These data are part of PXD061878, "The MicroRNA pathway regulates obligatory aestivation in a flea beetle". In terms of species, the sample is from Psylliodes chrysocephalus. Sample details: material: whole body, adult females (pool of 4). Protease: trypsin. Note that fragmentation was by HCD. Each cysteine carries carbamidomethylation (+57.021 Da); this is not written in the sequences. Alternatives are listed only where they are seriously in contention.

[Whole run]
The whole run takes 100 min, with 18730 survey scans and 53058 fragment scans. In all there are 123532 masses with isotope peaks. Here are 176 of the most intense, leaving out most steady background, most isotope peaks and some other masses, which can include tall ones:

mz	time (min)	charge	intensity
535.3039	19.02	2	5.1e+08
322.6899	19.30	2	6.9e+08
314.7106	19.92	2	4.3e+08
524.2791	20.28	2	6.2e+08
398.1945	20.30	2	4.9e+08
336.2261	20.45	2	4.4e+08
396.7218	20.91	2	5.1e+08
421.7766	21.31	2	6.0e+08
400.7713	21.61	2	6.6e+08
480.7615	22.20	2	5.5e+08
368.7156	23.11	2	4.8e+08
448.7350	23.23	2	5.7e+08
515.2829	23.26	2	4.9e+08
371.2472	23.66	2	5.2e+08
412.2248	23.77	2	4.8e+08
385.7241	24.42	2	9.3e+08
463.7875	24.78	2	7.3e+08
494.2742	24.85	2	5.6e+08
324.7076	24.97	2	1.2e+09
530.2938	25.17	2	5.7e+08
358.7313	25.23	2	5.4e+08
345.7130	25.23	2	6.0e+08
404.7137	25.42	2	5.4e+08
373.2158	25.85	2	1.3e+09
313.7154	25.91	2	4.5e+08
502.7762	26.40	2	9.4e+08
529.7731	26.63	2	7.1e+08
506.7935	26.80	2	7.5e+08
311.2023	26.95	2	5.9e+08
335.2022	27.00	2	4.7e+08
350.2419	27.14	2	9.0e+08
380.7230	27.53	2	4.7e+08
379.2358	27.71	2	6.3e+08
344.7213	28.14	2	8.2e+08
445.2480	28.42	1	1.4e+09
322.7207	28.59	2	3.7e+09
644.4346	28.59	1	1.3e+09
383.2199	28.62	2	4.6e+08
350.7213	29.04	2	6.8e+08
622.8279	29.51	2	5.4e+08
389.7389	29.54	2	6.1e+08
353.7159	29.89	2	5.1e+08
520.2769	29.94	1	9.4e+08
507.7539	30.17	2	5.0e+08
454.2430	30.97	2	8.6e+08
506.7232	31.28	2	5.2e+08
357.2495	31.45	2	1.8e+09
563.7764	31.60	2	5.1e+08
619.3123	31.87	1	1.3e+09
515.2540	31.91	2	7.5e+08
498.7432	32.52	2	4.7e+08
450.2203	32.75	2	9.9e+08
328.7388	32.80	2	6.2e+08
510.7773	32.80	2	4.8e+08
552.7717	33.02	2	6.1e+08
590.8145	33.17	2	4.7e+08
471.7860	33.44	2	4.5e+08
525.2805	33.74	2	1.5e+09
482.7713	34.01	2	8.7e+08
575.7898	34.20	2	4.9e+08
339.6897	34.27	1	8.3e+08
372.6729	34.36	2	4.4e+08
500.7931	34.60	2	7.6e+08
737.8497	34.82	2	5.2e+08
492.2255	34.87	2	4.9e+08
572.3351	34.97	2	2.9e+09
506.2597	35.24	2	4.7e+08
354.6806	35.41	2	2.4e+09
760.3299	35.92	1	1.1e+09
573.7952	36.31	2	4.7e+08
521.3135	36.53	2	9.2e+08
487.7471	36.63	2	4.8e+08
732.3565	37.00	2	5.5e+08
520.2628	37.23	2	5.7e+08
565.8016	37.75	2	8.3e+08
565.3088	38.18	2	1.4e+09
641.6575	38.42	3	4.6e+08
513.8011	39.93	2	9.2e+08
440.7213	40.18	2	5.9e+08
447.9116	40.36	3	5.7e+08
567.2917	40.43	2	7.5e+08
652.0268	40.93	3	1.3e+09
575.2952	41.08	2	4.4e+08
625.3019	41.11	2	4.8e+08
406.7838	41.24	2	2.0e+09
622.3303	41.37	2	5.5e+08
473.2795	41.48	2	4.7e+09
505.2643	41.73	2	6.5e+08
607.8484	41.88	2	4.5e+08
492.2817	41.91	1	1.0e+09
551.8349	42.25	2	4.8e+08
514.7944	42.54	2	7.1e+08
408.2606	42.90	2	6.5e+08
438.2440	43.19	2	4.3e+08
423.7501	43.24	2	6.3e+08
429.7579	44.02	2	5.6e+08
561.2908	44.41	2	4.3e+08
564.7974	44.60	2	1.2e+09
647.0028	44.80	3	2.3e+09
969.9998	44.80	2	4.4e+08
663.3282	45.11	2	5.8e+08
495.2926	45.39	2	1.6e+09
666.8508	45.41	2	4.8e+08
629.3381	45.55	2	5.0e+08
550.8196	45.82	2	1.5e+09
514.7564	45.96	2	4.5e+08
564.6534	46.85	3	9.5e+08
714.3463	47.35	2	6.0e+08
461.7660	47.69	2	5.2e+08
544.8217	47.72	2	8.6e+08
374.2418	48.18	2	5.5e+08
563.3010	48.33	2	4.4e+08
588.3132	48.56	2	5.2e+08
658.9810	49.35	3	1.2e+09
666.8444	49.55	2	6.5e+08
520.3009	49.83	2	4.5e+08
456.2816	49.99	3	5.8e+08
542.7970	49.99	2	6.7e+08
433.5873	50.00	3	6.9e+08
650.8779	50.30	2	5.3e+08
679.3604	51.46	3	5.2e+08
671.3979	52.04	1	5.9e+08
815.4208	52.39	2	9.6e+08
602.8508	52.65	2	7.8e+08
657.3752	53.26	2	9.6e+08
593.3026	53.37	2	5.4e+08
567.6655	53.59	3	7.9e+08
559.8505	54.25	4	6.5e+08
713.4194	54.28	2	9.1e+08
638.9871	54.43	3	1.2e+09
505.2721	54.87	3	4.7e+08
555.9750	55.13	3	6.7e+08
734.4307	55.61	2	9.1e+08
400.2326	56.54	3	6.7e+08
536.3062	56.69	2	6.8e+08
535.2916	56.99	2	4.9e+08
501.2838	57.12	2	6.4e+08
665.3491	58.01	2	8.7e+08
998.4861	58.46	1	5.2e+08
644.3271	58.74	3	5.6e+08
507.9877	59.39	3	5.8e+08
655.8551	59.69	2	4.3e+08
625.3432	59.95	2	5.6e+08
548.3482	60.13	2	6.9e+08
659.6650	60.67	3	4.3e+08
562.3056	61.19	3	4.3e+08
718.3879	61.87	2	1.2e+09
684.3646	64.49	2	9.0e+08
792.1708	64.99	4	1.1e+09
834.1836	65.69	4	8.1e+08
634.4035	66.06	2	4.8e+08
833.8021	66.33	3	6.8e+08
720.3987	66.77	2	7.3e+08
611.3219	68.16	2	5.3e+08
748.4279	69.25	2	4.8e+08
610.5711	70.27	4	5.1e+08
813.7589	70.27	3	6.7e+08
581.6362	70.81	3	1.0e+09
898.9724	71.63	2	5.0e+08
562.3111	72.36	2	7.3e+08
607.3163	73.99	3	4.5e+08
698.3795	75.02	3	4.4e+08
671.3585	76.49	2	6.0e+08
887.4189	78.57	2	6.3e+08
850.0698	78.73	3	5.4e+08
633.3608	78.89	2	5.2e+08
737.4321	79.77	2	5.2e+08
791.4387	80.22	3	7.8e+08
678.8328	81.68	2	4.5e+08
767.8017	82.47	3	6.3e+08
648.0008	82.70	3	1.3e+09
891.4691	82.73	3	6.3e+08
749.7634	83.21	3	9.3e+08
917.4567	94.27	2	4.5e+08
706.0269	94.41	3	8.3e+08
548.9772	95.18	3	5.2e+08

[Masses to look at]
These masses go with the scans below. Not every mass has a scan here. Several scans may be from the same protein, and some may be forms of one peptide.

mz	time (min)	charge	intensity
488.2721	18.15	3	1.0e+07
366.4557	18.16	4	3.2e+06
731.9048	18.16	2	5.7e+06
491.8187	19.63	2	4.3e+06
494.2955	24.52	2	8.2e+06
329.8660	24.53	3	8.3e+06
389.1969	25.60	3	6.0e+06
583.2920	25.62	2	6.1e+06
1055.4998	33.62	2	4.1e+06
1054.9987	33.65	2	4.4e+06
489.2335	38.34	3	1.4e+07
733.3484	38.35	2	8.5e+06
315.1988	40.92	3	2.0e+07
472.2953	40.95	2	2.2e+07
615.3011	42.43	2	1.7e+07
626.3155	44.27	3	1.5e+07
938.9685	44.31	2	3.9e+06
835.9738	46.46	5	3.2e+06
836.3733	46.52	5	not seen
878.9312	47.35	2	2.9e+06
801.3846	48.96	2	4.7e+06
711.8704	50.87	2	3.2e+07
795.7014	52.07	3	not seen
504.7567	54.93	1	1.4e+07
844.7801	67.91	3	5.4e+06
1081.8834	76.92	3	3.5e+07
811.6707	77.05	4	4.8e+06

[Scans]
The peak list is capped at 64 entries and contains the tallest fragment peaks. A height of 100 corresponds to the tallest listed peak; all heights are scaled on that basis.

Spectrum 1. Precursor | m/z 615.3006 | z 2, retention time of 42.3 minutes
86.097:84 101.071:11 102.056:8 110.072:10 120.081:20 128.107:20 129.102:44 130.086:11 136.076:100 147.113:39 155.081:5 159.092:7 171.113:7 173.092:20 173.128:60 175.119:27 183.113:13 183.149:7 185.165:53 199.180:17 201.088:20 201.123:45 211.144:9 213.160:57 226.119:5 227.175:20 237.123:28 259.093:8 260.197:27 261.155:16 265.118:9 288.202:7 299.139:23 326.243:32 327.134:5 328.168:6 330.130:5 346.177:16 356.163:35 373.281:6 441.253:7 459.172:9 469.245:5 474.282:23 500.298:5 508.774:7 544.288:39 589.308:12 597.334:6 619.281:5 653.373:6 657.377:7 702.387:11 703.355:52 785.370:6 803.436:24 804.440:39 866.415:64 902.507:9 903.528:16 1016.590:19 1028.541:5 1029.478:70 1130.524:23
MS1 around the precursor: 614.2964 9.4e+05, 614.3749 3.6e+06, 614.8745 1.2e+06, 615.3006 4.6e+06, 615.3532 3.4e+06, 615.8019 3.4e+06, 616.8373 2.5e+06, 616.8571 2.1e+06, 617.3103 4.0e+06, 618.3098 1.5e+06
Rank 1: VTYYNDWIR
Probability: 99%
Annotated peaks:
86.10	imm L/I
136.08	imm Y
159.09	imm W
173.13	a2+
175.12	y1+
183.11	b2-H2O+
201.12	b2+
237.12	TY-CO internal
265.12	TY internal
288.20	y2+
299.14	YY-CO internal
327.13	YY internal
346.18	b3-H2O+
474.28	y3+
589.31	y4+
703.36	y5+
866.42	y6+
1029.48	y7+
1130.52	y8+

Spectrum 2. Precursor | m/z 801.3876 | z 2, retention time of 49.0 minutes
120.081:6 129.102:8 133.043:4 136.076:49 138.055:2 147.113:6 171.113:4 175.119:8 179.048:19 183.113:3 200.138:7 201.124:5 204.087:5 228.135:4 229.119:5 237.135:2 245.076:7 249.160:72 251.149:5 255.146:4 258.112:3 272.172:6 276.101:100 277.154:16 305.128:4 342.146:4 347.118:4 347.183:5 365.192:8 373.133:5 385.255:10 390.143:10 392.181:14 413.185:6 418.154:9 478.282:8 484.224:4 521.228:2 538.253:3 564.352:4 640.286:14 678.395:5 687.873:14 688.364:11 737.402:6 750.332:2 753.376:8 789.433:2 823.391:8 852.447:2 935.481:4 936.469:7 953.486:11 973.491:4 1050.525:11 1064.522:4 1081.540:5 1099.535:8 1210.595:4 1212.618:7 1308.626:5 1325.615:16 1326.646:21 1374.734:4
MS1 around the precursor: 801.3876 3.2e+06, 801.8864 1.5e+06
Rank 1: YIDEQTVIHINPC
Probability: 99%
Annotated peaks:
133.04	imm C(cam)
136.08	imm Y
179.05	y1+
183.11	TV-H2O internal
200.14	IN-CO internal
201.12	TV internal
228.14	IN internal
229.12	ID internal
245.08	DE internal
249.16	a2+
251.15	IH internal
276.10	y2+
277.15	b2+
365.19	HIN internal
373.13	DEQ internal
390.14	y3+
392.18	b3+
521.23	b4+
640.29	y5+
750.33	b6+
753.38	y6+
852.45	y7+
935.48	y8-H2O+
936.47	y8-NH3+
953.49	y8+
1064.52	y9-NH3+
1081.54	y9+
1099.54	b9+
1210.60	y10+
1212.62	b10+
1325.62	y11+

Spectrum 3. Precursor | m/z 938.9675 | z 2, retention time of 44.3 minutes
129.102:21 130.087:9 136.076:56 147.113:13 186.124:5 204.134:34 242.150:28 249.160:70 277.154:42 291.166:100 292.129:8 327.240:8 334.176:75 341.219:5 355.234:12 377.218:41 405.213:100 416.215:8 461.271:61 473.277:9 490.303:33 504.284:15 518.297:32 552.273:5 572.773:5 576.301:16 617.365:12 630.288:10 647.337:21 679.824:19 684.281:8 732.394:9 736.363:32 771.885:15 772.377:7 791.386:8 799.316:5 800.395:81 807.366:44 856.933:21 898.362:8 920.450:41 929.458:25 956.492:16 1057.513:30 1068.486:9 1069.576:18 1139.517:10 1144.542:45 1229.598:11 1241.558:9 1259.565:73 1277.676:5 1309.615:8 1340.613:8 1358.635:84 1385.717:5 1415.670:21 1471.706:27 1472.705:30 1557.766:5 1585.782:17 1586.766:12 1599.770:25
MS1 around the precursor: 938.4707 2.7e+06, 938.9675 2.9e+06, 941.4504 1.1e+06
Rank 1: YLGAIVDSHLCADGISGK as its M+1 isotope
Probability: 99%
Annotated peaks:
129.10	y1-H2O+
130.09	y1-NH3+
136.08	imm Y
147.11	y1+
186.12	y2-H2O+
204.13	y2+
242.15	LGA internal
249.16	a2+
277.15	b2+
291.17	y3+
334.18	b3+
341.22	GAIV internal
355.23	LGAI internal
377.22	a4+
405.21	b4+
461.27	y5+
490.30	a5+
518.30	b5+
572.77	y11++
576.30	y6+
617.37	b6+
630.29	y12++
647.34	y7+
679.82	y13++
732.39	b7+
736.36	y14++
771.89	y15++
791.39	y16-H2O++
800.40	y16++
807.37	y8+
856.93	y17++
920.45	y9+
929.46	parent-H2O++
956.49	b9+
1057.51	y10+
1069.58	b10+
1144.54	y11+
1229.60	b11+
1241.56	y12-H2O+
1259.57	y12+
1340.61	y13-H2O+
1358.64	y13+
1415.67	b13+
1471.71	y14+
1472.71	y14+ iso1
1557.77	a15+
1585.78	b15+
1599.77	y16+

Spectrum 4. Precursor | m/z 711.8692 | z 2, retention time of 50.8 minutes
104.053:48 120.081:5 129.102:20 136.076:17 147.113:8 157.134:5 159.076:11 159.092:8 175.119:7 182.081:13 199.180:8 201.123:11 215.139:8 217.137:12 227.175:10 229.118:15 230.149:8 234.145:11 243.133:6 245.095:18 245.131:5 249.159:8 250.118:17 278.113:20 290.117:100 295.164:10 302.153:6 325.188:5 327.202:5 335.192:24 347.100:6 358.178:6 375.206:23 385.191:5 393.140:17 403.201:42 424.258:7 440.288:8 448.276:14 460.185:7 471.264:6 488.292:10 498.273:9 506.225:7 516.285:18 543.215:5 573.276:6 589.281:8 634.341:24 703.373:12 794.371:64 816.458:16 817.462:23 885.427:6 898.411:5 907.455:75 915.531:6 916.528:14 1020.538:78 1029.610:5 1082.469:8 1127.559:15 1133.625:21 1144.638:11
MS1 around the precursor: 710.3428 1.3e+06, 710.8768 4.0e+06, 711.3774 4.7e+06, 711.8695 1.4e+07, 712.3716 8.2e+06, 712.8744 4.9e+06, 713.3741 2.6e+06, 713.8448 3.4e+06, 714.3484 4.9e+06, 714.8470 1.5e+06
Rank 1: TGMILLCGEITSK
Probability: 99%
Annotated peaks:
104.05	imm M
129.10	y1-H2O+
147.11	y1+
159.08	b2+
199.18	IL-CO internal
215.14	IT internal
217.14	MI-CO internal
227.18	IL internal
234.15	y2+
243.13	EI internal
245.13	MI internal
290.12	b3+
302.15	GMI internal
335.19	y3+
347.10	CGE internal
375.21	a4+
385.19	b4-H2O+
403.20	b4+
448.28	y4+
460.19	LCGE internal
488.29	a5+
498.27	b5-H2O+
516.29	b5+
634.34	y6+
794.37	y7+
907.46	y8+
1020.54	y9+
1133.63	y10+
Probable second peptide in the scan: NYDLVLSAQEIR [z=2] - y1+ 175.12, b2+ 278.11, b3+ 393.14, b4+ 506.23, y6+ 703.37, y7+ 816.46, y8+ 915.53

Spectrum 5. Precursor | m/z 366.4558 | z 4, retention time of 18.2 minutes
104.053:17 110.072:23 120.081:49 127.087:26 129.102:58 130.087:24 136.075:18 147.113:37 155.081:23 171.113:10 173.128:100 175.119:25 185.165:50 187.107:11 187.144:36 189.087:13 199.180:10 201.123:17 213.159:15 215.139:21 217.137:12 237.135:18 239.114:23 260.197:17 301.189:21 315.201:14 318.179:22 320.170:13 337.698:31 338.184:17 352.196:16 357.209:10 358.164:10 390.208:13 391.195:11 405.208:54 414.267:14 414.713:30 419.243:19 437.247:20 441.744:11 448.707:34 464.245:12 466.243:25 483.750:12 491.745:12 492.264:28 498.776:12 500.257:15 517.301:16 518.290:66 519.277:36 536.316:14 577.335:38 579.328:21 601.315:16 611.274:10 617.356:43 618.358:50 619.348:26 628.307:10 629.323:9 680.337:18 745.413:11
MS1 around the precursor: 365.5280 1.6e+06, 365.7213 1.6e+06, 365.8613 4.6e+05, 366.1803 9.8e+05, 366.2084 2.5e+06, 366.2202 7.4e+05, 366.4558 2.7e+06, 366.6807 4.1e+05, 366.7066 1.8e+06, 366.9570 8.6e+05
Rank 1: VHTVVVSLQHSEK
Probability: 99%
Annotated peaks:
110.07	imm H
129.10	y1-H2O+
130.09	y1-NH3+
147.11	y1+
237.14	b2+
320.17	b3-H2O+
338.18	b3+
414.71	y7++
419.24	b4-H2O+
437.25	b4+
464.25	y8++
536.32	b5+
611.27	y5-NH3+
628.31	y5+

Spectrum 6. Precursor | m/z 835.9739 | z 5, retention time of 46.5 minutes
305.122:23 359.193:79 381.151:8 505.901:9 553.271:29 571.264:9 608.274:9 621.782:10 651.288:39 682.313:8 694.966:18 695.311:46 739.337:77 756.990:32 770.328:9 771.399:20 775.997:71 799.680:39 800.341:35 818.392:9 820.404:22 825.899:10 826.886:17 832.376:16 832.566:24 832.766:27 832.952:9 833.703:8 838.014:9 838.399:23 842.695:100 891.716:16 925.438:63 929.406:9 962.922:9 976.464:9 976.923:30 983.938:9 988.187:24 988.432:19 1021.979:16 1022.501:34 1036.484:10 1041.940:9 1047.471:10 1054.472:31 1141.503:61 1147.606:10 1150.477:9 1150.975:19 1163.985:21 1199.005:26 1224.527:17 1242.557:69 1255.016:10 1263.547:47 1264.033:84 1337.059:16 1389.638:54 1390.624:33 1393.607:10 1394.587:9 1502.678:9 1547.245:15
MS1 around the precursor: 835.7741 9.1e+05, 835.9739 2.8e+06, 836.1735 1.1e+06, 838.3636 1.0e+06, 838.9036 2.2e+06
Rank 1: PETTLTNGHANANGHSGYEMADGAEFLFTSESVGEGHPDK as its M+1 isotope
Probability: 80%
Runners-up: PETTLTNGHANAN[Deamidated]GHSGYEMADGAEFLFTSESVGEGHPDK, 10%
The extra dalton could be deamidation or an isotope peak.
Annotated peaks under the best match:
359.19	y3+
381.15	GEGH internal
505.90	b15+++
553.27	y5+
571.26	y11++
608.27	b18+++
621.78	y12++
651.29	b19+++
682.31	y6+
694.97	b20+++
695.31	y13++
739.34	y7+
756.99	b22+++
776.00	b23+++
799.68	b24+++
820.40	y8-H2O+
832.38	parent-NH3^5
838.40	y8+
842.70	b25+++
891.72	b26+++
925.44	y9+
929.41	b27+++
1022.50	b10+
1036.48	y10-H2O+
1041.94	b20++
1054.47	y10+
1141.50	y11+
1199.01	b24++
1224.53	y12-H2O+
1242.56	y12+
1255.02	b25-NH3++
1263.55	b25++
1337.06	b26++
1389.64	y13+
1393.61	b27++

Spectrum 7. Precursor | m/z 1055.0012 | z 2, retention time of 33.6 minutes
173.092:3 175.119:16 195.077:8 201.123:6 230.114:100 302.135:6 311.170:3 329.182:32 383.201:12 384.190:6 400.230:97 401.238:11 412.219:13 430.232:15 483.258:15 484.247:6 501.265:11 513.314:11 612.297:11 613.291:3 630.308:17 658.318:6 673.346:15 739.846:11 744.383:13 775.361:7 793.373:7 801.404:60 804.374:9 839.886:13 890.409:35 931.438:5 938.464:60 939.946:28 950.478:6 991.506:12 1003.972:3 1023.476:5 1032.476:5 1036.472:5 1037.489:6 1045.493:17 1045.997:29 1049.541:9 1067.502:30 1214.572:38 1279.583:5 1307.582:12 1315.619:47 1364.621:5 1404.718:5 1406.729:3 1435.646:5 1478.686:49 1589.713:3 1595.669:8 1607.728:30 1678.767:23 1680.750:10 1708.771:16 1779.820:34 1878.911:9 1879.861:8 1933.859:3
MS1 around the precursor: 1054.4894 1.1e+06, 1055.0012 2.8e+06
Rank 1: TQVTAEYTFEHGACIPQR as its M+1 isotope
Probability: 99%
Annotated peaks:
173.09	TA internal
175.12	y1+
201.12	VT internal
230.11	b2+
302.14	TAE internal
311.17	b3-H2O+
329.18	b3+
383.20	y3-NH3+
400.23	y3+
412.22	b4-H2O+
430.23	b4+
483.26	b5-H2O+
501.27	b5+
513.31	y4+
612.30	b6-H2O+
630.31	b6+
658.32	y11++
673.35	y5+
739.85	y12++
744.38	y6+
775.36	b7-H2O+
793.37	b7+
801.40	y7+
804.37	y13++
839.89	y14++
890.41	y15++
931.44	y16-NH3++
938.46	y8+
939.95	y16++
1003.97	y17++
1023.48	b9-H2O+
1045.49	parent-H2O++
1046.00	parent-H2O++ iso1
1067.50	y9+
1214.57	y10+
1307.58	b11+
1315.62	y11+
1364.62	b12+
1435.65	b13+
1478.69	y12+
1589.71	y13-H2O+
1595.67	b14+
1607.73	y13+
1678.77	y14+
1708.77	b15+
1779.82	y15+
1933.86	b17+

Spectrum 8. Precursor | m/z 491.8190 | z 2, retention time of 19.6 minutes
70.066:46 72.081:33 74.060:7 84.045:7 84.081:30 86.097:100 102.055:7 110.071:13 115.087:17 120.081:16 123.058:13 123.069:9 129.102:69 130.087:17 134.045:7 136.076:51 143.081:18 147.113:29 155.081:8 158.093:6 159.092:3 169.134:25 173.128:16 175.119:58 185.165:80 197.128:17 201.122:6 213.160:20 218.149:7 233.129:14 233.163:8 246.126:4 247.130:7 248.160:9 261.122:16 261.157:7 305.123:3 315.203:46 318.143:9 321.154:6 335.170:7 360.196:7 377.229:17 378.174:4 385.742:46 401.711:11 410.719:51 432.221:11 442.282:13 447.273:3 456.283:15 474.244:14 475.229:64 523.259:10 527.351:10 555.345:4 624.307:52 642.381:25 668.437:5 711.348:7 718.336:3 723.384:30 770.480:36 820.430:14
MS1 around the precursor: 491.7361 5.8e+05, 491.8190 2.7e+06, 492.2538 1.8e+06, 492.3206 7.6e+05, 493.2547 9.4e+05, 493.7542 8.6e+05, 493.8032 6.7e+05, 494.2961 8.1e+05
Rank 1: VIKDVIPAK
Probability: 99%
Annotated peaks:
70.07	imm P
72.08	imm V
84.08	imm K-NH3
86.10	imm L/I
129.10	y1-H2O+
130.09	y1-NH3+
147.11	y1+
185.17	a2+
201.12	y2-NH3+
213.16	b2+
218.15	y2+
315.20	y3+
377.23	y7-NH3++
385.74	y7++
442.28	y8++
456.28	b4+
527.35	y5+
555.35	b5+
642.38	y6+
668.44	b6+
770.48	y7+
Probable second peptide in the scan: YPVTYNAR [z=2] - y1+ 175.12, b2+ 261.12, y3+ 360.20, y4+ 523.26, b5+ 624.31, y7+ 820.43

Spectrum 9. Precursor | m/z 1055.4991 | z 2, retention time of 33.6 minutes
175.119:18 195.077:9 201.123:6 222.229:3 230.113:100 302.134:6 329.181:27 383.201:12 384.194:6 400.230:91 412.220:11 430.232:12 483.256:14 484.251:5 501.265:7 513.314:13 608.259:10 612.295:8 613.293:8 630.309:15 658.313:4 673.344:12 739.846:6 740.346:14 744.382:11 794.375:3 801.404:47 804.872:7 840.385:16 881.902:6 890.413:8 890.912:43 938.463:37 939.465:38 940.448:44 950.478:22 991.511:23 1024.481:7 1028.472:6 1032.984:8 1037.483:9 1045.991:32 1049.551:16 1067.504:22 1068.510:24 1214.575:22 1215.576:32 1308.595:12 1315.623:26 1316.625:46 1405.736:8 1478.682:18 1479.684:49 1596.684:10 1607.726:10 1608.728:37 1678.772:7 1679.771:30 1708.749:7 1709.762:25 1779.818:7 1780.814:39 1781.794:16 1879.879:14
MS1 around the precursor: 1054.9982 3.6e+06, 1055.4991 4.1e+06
Rank 1: TQVTAEYTFEHGACIPQR as its M+2 isotope
Probability: 99%
Annotated peaks:
175.12	y1+
201.12	VT internal
230.11	b2+
302.13	TAE internal
329.18	b3+
383.20	y3-NH3+
400.23	y3+
412.22	b4-H2O+
430.23	b4+
483.26	b5-H2O+
501.27	b5+
513.31	y4+
612.30	b6-H2O+
613.29	b6-H2O+ iso1
630.31	b6+
658.31	y11++
673.34	y5+
739.85	y12++
740.35	y12++ iso1
744.38	y6+
801.40	y7+
881.90	y15-NH3++
890.41	y15++
890.91	y15++ iso1
938.46	y8+
939.47	y8+ iso1
1045.99	parent-NH3++
1067.50	y9+
1068.51	y9+ iso1
1214.58	y10+
1215.58	y10+ iso1
1315.62	y11+
1316.63	y11+ iso1
1478.68	y12+
1479.68	y12+ iso1
1607.73	y13+
1608.73	y13+ iso1
1678.77	y14+
1679.77	y14+ iso1
1708.75	b15+
1709.76	b15+ iso1
1779.82	y15+
1780.81	y15+ iso1

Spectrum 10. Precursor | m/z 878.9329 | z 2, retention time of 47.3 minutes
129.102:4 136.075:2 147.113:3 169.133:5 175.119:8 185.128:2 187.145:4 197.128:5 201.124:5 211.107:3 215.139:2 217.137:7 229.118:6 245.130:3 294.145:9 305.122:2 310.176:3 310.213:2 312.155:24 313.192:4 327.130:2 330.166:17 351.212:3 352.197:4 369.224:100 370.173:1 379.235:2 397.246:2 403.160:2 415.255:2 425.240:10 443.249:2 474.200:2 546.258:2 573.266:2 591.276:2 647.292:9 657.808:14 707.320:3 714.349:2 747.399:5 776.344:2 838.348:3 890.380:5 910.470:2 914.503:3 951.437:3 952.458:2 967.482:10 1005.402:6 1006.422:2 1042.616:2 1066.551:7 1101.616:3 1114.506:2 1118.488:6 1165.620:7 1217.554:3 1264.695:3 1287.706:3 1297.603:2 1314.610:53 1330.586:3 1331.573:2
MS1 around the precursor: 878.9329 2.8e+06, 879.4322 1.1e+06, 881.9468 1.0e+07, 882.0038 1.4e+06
Rank 1: EVTIPVIDNEPCNTR
Probability: 99%
Annotated peaks:
169.13	PV-CO internal
175.12	y1+
187.15	TI-CO internal
197.13	PV internal
201.12	a2+
211.11	b2-H2O+
215.14	TI internal
229.12	b2+
310.21	IPV internal
312.16	b3-H2O+
330.17	b3+
415.26	a4+
425.24	b4-H2O+
443.25	b4+
647.29	y5+
657.81	y11++
714.35	y12++
890.38	y7+
1005.40	y8+
1118.49	y9+
1217.55	y10+
1314.61	y11+

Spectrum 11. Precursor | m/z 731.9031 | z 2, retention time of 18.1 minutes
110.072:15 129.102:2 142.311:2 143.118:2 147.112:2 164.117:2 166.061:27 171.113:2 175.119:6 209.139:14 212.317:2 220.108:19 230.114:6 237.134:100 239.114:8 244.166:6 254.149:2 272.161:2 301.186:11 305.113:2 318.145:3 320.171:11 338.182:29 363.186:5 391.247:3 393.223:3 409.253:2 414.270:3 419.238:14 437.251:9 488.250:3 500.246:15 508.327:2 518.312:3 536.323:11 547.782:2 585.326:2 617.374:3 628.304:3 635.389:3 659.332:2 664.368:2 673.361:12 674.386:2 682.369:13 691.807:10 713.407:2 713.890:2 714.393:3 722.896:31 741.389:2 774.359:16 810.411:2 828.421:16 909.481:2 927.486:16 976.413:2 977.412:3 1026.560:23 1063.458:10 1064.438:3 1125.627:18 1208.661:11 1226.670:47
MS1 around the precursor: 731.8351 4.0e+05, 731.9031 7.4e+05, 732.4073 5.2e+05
The same neutral mass as scan 5, at another charge and at about the same time. The peaks in common include scan 5's b2+, b3+, b4+, b5+, y1+ and y5+.
Rank 1: VHTVVVSLQHSEK
Probability: 99%
Annotated peaks:
110.07	imm H
129.10	y1-H2O+
147.11	y1+
209.14	a2+
237.13	b2+
239.11	HT internal
320.17	b3-H2O+
338.18	b3+
363.19	y3+
409.25	b8-H2O++
419.24	b4-H2O+
437.25	b4+
500.25	y4+
508.33	a5+
518.31	b5-H2O+
536.32	b5+
585.33	b11-H2O++
617.37	b6-H2O+
628.30	y5+
635.39	b6+
673.36	y12-H2O++
682.37	y12++
722.90	parent-H2O++
741.39	y6+
810.41	y7-H2O+
828.42	y7+
909.48	y8-H2O+
927.49	y8+
1026.56	y9+
1125.63	y10+
1208.66	y11-H2O+
1226.67	y11+

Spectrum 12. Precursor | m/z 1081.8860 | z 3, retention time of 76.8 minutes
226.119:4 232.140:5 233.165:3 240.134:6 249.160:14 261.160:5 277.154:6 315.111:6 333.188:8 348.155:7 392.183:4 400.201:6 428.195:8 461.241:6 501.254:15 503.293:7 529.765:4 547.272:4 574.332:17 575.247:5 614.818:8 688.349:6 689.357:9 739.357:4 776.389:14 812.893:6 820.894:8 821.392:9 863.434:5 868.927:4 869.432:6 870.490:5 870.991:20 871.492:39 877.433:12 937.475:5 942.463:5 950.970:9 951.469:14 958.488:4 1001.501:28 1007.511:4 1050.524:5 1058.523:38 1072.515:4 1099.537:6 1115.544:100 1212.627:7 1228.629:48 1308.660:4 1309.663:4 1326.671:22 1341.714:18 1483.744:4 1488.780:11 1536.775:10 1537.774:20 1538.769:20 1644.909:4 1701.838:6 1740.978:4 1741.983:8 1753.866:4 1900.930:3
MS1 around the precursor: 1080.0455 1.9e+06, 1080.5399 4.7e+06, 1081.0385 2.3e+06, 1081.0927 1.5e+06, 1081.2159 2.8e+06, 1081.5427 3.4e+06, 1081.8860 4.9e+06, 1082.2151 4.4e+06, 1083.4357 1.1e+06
Rank 1: YIDEQTVIHINPCGLFIIGGPQSDAGLTGR as its M+2 isotope
Probability: 99%
Annotated peaks:
226.12	PQ internal
232.14	y2+
233.17	LF-CO internal
249.16	a2+
261.16	LF internal
277.15	b2+
315.11	PCG internal
333.19	y3+
392.18	b3+
428.20	PCGL internal
501.25	y10++
503.29	y5+
529.77	y11++
574.33	y6+
614.82	y13++
688.35	PCGLFI internal
689.36	y7+
776.39	y8+
820.89	b14++
821.39	b14++ iso1
868.93	b15-NH3++
869.43	b15-NH3++ iso1
877.43	b15++
950.97	b16++
951.47	b16++ iso1
958.49	y19++
1001.50	y10+
1007.51	b17++
1058.52	y11+
1099.54	b9+
1115.54	y12+
1212.63	b10+
1228.63	y13+
1308.66	b11-H2O+
1309.66	b11-H2O+ iso1
1326.67	b11+
1341.71	y14+
1488.78	y15+
1753.87	b15+
1900.93	b16+

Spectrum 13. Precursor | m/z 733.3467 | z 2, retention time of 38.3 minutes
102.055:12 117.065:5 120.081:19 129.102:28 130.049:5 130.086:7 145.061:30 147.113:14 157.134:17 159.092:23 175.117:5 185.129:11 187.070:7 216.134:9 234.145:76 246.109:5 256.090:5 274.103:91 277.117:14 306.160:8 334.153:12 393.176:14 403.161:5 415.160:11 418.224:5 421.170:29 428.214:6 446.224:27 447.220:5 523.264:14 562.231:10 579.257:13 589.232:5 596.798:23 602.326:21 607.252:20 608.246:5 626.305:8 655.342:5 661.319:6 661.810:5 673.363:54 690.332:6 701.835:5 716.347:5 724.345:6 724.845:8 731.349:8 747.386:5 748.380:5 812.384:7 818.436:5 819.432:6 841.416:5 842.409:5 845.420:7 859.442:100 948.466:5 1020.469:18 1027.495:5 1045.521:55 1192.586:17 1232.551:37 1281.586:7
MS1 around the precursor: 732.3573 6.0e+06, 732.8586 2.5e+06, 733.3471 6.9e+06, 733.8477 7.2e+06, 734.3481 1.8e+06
Rank 1: SGEFWWARPDSK
Probability: 99%
Annotated peaks:
102.06	imm E
117.07	a2+
120.08	imm F
129.10	y1-H2O+
130.09	y1-NH3+
145.06	b2+
147.11	y1+
159.09	imm W
187.07	GE internal
216.13	y2-H2O+
234.15	y2+
246.11	a3+
256.09	b3-H2O+
274.10	b3+
277.12	EF internal
306.16	FW-CO internal
334.15	FW internal
393.18	a4+
403.16	b4-H2O+
421.17	b4+
428.21	y4-H2O+
446.22	y4+
523.26	y8++
579.26	a5+
596.80	y9++
602.33	y5+
607.25	b5+
661.32	y10++
673.36	y6+
724.35	parent-H2O++
724.85	parent-H2O++ iso1
842.41	y7-NH3+
859.44	y7+
1020.47	b8+
1045.52	y8+
1192.59	y9+
1232.55	b10+

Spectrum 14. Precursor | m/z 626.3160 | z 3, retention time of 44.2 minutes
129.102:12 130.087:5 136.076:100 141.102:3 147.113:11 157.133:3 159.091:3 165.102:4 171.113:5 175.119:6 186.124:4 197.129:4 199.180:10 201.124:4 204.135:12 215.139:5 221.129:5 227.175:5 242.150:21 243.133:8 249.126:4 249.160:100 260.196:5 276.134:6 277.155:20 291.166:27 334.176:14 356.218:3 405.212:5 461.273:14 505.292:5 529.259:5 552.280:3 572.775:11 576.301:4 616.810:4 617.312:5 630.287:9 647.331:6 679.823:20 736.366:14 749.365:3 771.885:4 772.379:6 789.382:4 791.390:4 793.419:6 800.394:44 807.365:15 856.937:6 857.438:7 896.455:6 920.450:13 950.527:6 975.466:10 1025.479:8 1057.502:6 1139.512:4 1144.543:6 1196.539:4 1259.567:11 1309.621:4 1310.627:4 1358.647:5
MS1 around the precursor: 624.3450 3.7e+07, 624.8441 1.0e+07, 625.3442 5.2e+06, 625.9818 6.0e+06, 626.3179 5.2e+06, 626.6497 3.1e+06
Rank 1: YLGAIVDSHLCADGISGK as its M+1 isotope
Probability: 99%
Annotated peaks:
129.10	y1-H2O+
130.09	y1-NH3+
136.08	imm Y
147.11	y1+
171.11	LG internal
186.12	y2-H2O+
201.12	IS internal
204.14	y2+
242.15	LGA internal
249.16	a2+
277.16	b2+
291.17	y3+
334.18	b3+
405.21	b4+
461.27	y5+
529.26	y10++
572.78	y11++
576.30	y6+
630.29	y12++
647.33	y7+
679.82	y13++
736.37	y14++
771.89	y15++
772.38	y15++ iso1
791.39	y16-H2O++
800.39	y16++
807.37	y8+
856.94	y17++
857.44	y17++ iso1
920.45	y9+
1057.50	y10+
1144.54	y11+
1259.57	y12+
1358.65	y13+

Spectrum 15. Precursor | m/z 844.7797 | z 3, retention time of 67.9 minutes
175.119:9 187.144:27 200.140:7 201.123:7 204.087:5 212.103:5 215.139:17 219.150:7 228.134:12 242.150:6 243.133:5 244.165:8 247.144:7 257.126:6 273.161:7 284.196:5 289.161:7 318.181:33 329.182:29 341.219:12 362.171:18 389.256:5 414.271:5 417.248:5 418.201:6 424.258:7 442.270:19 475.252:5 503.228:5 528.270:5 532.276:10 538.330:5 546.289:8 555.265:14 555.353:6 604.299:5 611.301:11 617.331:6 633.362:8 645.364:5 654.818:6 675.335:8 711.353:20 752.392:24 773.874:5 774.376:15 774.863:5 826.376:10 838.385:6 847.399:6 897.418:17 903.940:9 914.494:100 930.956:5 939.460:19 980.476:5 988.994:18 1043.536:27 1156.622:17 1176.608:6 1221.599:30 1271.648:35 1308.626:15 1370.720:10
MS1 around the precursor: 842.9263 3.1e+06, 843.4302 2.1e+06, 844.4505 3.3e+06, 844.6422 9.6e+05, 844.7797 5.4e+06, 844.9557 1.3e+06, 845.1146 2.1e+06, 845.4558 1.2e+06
Rank 1: TLNLLVALEQQSPNIADGVHENR as its M+1 isotope
Probability: 99%
Annotated peaks:
175.12	y1+
187.14	a2+
200.14	LN-CO internal
212.10	PN internal
215.14	b2+
228.13	LN internal
243.13	LE internal
257.13	QQ internal
284.20	LVA internal
289.16	y2+
329.18	b3+
341.22	LNL internal
414.27	a4+
418.20	y3+
424.26	b4-H2O+
442.27	b4+
555.27	y4+
555.35	b5+
611.30	y11++
654.82	y12++
711.35	y6+
773.87	y14-H2O++
774.38	y14-H2O++ iso1
826.38	y7+
847.40	y15++
897.42	y8+
903.94	y16++
939.46	y17++
980.48	y18-NH3++
988.99	y18++
1221.60	y11+
1308.63	y12+

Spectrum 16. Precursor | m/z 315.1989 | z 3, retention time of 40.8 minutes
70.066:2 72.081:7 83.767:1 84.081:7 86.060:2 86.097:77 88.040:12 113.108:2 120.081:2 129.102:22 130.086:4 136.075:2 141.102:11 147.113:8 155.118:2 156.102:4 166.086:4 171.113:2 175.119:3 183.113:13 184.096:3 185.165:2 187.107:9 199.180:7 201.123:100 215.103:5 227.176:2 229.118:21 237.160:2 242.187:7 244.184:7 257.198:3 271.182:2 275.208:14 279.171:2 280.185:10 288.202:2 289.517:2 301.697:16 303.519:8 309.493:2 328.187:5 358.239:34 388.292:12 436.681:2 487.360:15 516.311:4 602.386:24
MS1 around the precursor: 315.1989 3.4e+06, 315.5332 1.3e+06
Rank 1: DLLDVIKK
Probability: 99%
Annotated peaks:
72.08	imm V
84.08	imm K-NH3
86.10	imm L/I
88.04	a1+
129.10	y1-H2O+
130.09	y1-NH3+
147.11	y1+
187.11	DV-CO internal
199.18	LL-CO internal
201.12	a2+
215.10	DV internal
227.18	LL internal
229.12	b2+
242.19	IK internal
244.18	y4++
257.20	y2-H2O+
275.21	y2+
301.70	y5++
328.19	LDV internal
358.24	y6++
388.29	y3+
487.36	y4+
602.39	y5+

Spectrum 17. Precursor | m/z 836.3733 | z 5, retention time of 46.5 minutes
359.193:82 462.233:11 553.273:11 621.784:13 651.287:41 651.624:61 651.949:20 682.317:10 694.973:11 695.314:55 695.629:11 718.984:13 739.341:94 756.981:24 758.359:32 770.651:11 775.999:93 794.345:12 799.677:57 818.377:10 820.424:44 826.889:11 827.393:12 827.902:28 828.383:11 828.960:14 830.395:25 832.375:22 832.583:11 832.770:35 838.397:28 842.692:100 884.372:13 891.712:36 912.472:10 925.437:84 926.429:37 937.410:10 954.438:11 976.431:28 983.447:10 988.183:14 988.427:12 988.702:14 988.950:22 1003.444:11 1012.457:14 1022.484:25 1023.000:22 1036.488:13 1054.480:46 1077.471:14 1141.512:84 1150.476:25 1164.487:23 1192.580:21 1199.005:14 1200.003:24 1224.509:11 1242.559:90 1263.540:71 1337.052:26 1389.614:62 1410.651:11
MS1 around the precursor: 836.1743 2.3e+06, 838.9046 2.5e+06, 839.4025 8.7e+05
Rank 1: PETTLTNGHANANGHSGYEMADGAEFLFTSESVGEGHPDK as its M+3 isotope
Probability: 99%
Annotated peaks:
359.19	y3+
553.27	y5+
621.78	y12++
651.29	b19+++
651.62	b19+++ iso1
682.32	y6+
694.97	b20+++
695.31	y13++
739.34	y7+
756.98	b22+++
758.36	b15++
776.00	b23+++
799.68	b24+++
832.38	parent-NH3^5
832.58	parent-NH3^5 iso1
838.40	y8+
842.69	b25+++
891.71	b26+++
925.44	y9+
976.43	b19++
1022.48	b10+
1054.48	y10+
1077.47	b21++
1141.51	y11+
1199.01	b24++
1242.56	y12+
1263.54	b25++
1337.05	b26++
1389.61	y13+

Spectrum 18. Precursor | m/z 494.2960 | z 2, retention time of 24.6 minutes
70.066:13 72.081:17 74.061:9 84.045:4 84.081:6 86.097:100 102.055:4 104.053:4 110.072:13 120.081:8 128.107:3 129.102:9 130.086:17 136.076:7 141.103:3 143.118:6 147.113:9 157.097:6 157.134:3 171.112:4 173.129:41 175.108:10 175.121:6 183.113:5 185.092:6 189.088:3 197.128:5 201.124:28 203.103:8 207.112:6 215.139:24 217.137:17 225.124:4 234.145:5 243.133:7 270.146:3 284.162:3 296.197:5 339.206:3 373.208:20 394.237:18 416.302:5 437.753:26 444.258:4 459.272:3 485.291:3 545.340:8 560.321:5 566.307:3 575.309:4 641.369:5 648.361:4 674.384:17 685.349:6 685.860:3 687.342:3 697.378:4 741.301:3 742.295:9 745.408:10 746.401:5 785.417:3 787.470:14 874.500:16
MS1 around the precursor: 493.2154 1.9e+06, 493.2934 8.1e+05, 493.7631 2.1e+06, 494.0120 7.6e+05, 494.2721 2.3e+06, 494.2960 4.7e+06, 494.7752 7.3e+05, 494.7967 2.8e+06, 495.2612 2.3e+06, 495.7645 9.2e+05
Rank 1: ISLEELRK
Probability: 98%
Annotated peaks:
84.05	imm E-H2O
84.08	imm K-NH3
86.10	imm L/I
102.06	imm E
129.10	y1-H2O+
130.09	y1-NH3+
147.11	y1+
173.13	a2+
183.11	b2-H2O+
201.12	b2+
215.14	LE-CO internal
225.12	LE-H2O internal
243.13	LE internal
296.20	b3-H2O+
394.24	y6++
416.30	y3+
437.75	y7++
485.29	parent-H2O++
545.34	y4+
674.38	y5+
787.47	y6+
874.50	y7+

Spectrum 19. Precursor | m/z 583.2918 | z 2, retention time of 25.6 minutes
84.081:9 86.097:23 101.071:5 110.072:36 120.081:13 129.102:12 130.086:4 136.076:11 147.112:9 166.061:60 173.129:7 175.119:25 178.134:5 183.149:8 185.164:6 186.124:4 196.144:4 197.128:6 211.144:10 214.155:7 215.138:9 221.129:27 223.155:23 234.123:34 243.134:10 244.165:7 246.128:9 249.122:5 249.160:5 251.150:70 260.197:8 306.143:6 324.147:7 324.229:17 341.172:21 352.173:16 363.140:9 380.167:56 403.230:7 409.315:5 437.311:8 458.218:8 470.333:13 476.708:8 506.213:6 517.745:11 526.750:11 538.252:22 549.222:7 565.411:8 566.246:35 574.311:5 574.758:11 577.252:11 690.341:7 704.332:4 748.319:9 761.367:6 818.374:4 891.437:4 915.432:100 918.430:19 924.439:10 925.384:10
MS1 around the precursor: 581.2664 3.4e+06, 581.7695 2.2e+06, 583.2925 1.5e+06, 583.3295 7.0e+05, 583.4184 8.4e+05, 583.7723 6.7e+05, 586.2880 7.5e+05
Rank 1: IHPNWDLDR
Probability: 99%
Annotated peaks:
86.10	imm L/I
110.07	imm H
175.12	y1+
223.16	a2+
251.15	b2+
403.23	y3+
458.22	y7++
517.75	y8-H2O++
526.75	y8++
704.33	y5+
818.37	y6+
915.43	y7+

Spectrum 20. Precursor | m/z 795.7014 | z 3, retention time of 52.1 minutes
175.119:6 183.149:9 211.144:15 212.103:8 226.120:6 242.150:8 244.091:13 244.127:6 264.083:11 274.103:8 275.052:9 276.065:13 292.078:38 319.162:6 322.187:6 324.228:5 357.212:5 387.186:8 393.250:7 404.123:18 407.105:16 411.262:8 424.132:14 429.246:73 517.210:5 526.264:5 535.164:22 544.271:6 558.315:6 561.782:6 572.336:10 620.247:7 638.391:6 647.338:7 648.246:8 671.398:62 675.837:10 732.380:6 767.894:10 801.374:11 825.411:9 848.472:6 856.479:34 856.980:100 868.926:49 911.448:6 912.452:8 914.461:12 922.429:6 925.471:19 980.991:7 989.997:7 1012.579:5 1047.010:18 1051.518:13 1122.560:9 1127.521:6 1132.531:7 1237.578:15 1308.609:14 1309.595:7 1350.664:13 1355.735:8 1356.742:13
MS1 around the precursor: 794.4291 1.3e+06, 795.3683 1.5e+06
Rank 1: MCDQISDAILDAHLEQDPNAK as its M+1 isotope
Probability: 99%
Annotated peaks:
212.10	PN internal
242.15	QI internal
244.09	DQ internal
264.08	a2+
274.10	SDA internal
276.07	CD internal
292.08	b2+
322.19	AHL internal
387.19	ISDA internal
404.12	CDQ internal
407.11	b3+
429.25	y4+
517.21	CDQI internal
526.26	y9++
535.16	b4+
544.27	y5+
561.78	y10++
648.25	b5+
675.84	y12++
732.38	y13++
767.89	y14++
801.37	y7+
825.41	y15++
868.93	y16++
914.46	y8+
925.47	y17++
980.99	y18-NH3++
1047.01	y19++
1051.52	y9+
1122.56	y10+
1237.58	y11+
1350.66	y12+

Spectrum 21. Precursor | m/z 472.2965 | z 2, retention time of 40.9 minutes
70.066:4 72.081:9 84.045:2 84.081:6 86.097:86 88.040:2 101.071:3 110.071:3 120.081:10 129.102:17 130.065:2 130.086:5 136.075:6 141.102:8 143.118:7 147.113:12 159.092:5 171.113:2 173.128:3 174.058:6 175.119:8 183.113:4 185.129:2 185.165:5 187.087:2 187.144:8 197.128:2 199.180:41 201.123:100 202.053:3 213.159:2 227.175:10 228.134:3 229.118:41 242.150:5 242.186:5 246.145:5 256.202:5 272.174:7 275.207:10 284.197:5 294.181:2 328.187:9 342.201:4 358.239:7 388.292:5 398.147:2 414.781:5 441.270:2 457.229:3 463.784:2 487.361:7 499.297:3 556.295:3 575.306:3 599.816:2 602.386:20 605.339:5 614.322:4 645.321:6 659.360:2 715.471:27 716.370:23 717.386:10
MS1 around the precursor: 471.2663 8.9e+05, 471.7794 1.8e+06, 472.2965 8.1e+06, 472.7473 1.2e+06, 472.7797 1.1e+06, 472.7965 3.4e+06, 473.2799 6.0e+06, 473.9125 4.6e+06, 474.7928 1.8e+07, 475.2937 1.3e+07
Same neutral mass as scan 16, in a different charge state and at about the same time. The peaks in common include scan 16's b2+, y1+, y2+, y3+, y4+, y5+ and y6++.
Rank 1: DLLDVIKK
Probability: 99%
Annotated peaks:
72.08	imm V
84.08	imm K-NH3
86.10	imm L/I
88.04	a1+
129.10	y1-H2O+
130.09	y1-NH3+
147.11	y1+
185.17	VI-CO internal
199.18	LL-CO internal
201.12	a2+
213.16	VI internal
227.18	LL internal
229.12	b2+
242.19	IK internal
275.21	y2+
328.19	LDV internal
342.20	b3+
358.24	y6++
388.29	y3+
414.78	y7++
441.27	LLDV internal
457.23	b4+
463.78	parent-NH3++
487.36	y4+
556.30	b5+
602.39	y5+
715.47	y6+

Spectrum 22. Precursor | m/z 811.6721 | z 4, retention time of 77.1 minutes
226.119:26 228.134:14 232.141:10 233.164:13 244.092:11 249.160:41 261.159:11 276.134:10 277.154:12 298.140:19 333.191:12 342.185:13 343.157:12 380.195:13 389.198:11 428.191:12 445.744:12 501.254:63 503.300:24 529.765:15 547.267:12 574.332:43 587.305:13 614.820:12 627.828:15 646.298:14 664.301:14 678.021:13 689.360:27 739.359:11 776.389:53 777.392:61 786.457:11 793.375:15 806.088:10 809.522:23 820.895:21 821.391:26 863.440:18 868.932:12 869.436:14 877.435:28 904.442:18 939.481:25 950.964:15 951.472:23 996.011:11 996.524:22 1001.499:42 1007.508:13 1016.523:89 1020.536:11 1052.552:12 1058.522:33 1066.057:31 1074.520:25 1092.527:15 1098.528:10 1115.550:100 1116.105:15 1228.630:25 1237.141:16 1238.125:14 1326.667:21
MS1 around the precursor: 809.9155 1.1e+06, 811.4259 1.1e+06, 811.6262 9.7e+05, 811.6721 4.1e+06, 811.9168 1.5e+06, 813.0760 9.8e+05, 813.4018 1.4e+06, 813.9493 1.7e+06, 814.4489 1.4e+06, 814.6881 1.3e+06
Rank 1: YIDEQTVIHINPCGLFIIGGPQSDAGLTGR as its M+2 isotope
Probability: 90%
Annotated peaks:
226.12	PQ internal
228.13	IN internal
232.14	y2+
233.16	LF-CO internal
244.09	DAG internal
249.16	a2+
261.16	LF internal
277.15	b2+
333.19	y3+
501.25	y10++
503.30	y5+
529.77	y11++
574.33	y6+
614.82	y13++
689.36	y7+
776.39	y8+
777.39	y8+ iso1
820.90	b14++
821.39	b14++ iso1
868.93	b15-NH3++
869.44	b15-NH3++ iso1
877.44	b15++
904.44	y9+
950.96	b16++
951.47	b16++ iso1
1001.50	y10+
1007.51	b17++
1058.52	y11+
1098.53	y12-NH3+
1115.55	y12+
1228.63	y13+
1326.67	b11+

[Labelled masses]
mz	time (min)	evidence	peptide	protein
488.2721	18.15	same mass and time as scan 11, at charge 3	VHTVVVSLQHSEK	S-adenosylmethionine synthase (A0A9P0D1E4)
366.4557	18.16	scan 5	VHTVVVSLQHSEK	S-adenosylmethionine synthase (A0A9P0D1E4)
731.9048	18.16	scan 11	VHTVVVSLQHSEK	S-adenosylmethionine synthase (A0A9P0D1E4)
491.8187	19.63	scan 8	VIKDVIPAK	S-adenosylmethionine synthase (A0A9P0D1E4)
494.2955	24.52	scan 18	ISLEELRK	S-adenosylmethionine synthase (A0A9P0D1E4)
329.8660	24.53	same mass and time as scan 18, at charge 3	ISLEELRK	S-adenosylmethionine synthase (A0A9P0D1E4)
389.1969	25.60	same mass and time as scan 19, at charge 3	IHPNWDLDR	Peptidase S1 domain-containing protein (A0A9P0D011)
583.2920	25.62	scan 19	IHPNWDLDR	Peptidase S1 domain-containing protein (A0A9P0D011)
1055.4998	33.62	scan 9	TQVTAEYTFEHGACIPQR as its M+2 isotope	S-adenosylmethionine synthase (A0A9P0D1E4)
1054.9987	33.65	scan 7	TQVTAEYTFEHGACIPQR as its M+1 isotope	S-adenosylmethionine synthase (A0A9P0D1E4)
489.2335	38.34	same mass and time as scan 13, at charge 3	SGEFWWARPDSK	S-adenosylmethionine synthase (A0A9P0D1E4)
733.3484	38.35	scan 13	SGEFWWARPDSK	S-adenosylmethionine synthase (A0A9P0D1E4)
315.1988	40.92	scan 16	DLLDVIKK	S-adenosylmethionine synthase (A0A9P0D1E4)
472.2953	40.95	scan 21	DLLDVIKK	S-adenosylmethionine synthase (A0A9P0D1E4)
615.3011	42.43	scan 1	VTYYNDWIR	Peptidase S1 domain-containing protein (A0A9P0D011)
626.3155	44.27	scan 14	YLGAIVDSHLCADGISGK as its M+1 isotope	Peptidase S1 domain-containing protein (A0A9P0D011)
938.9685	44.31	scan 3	YLGAIVDSHLCADGISGK as its M+1 isotope	Peptidase S1 domain-containing protein (A0A9P0D011)
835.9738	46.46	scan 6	PETTLTNGHANANGHSGYEMADGAEFLFTSESVGEGHPDK as its M+1 isotope (uncertain)	S-adenosylmethionine synthase (A0A9P0D1E4)
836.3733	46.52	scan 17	PETTLTNGHANANGHSGYEMADGAEFLFTSESVGEGHPDK as its M+3 isotope	S-adenosylmethionine synthase (A0A9P0D1E4)
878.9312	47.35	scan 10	EVTIPVIDNEPCNTR	Peptidase S1 domain-containing protein (A0A9P0D011)
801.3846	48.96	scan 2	YIDEQTVIHINPC	S-adenosylmethionine synthase (A0A9P0D1E4)
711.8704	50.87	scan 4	TGMILLCGEITSK	S-adenosylmethionine synthase (A0A9P0D1E4)
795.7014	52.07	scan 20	MCDQISDAILDAHLEQDPNAK as its M+1 isotope	S-adenosylmethionine synthase (A0A9P0D1E4)
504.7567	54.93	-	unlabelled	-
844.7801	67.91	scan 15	TLNLLVALEQQSPNIADGVHENR as its M+1 isotope	S-adenosylmethionine synthase (A0A9P0D1E4)
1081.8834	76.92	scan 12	YIDEQTVIHINPCGLFIIGGPQSDAGLTGR as its M+2 isotope	S-adenosylmethionine synthase (A0A9P0D1E4)
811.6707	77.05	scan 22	YIDEQTVIHINPCGLFIIGGPQSDAGLTGR as its M+2 isotope	S-adenosylmethionine synthase (A0A9P0D1E4)

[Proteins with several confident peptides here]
- Scans 1, 3, 10, 14 and 19: 4 peptides of Peptidase S1 domain-containing protein (PSYICH_LOCUS12986, A0A9P0D011). These scans cover residues 126-134, 194-226 and 266-274 of its 278 residues.
- Scans 2, 4, 5, 6, 7, 8, 9, 11, 12, 13, 15, 16, 17, 18, 20, 21 and 22: 12 peptides of S-adenosylmethionine synthase (PSYICH_LOCUS13499, A0A9P0D1E4). These scans cover residues 2-62, 71-83, 112-134, 179-229, 235-273 and 353-360 of its 426 residues.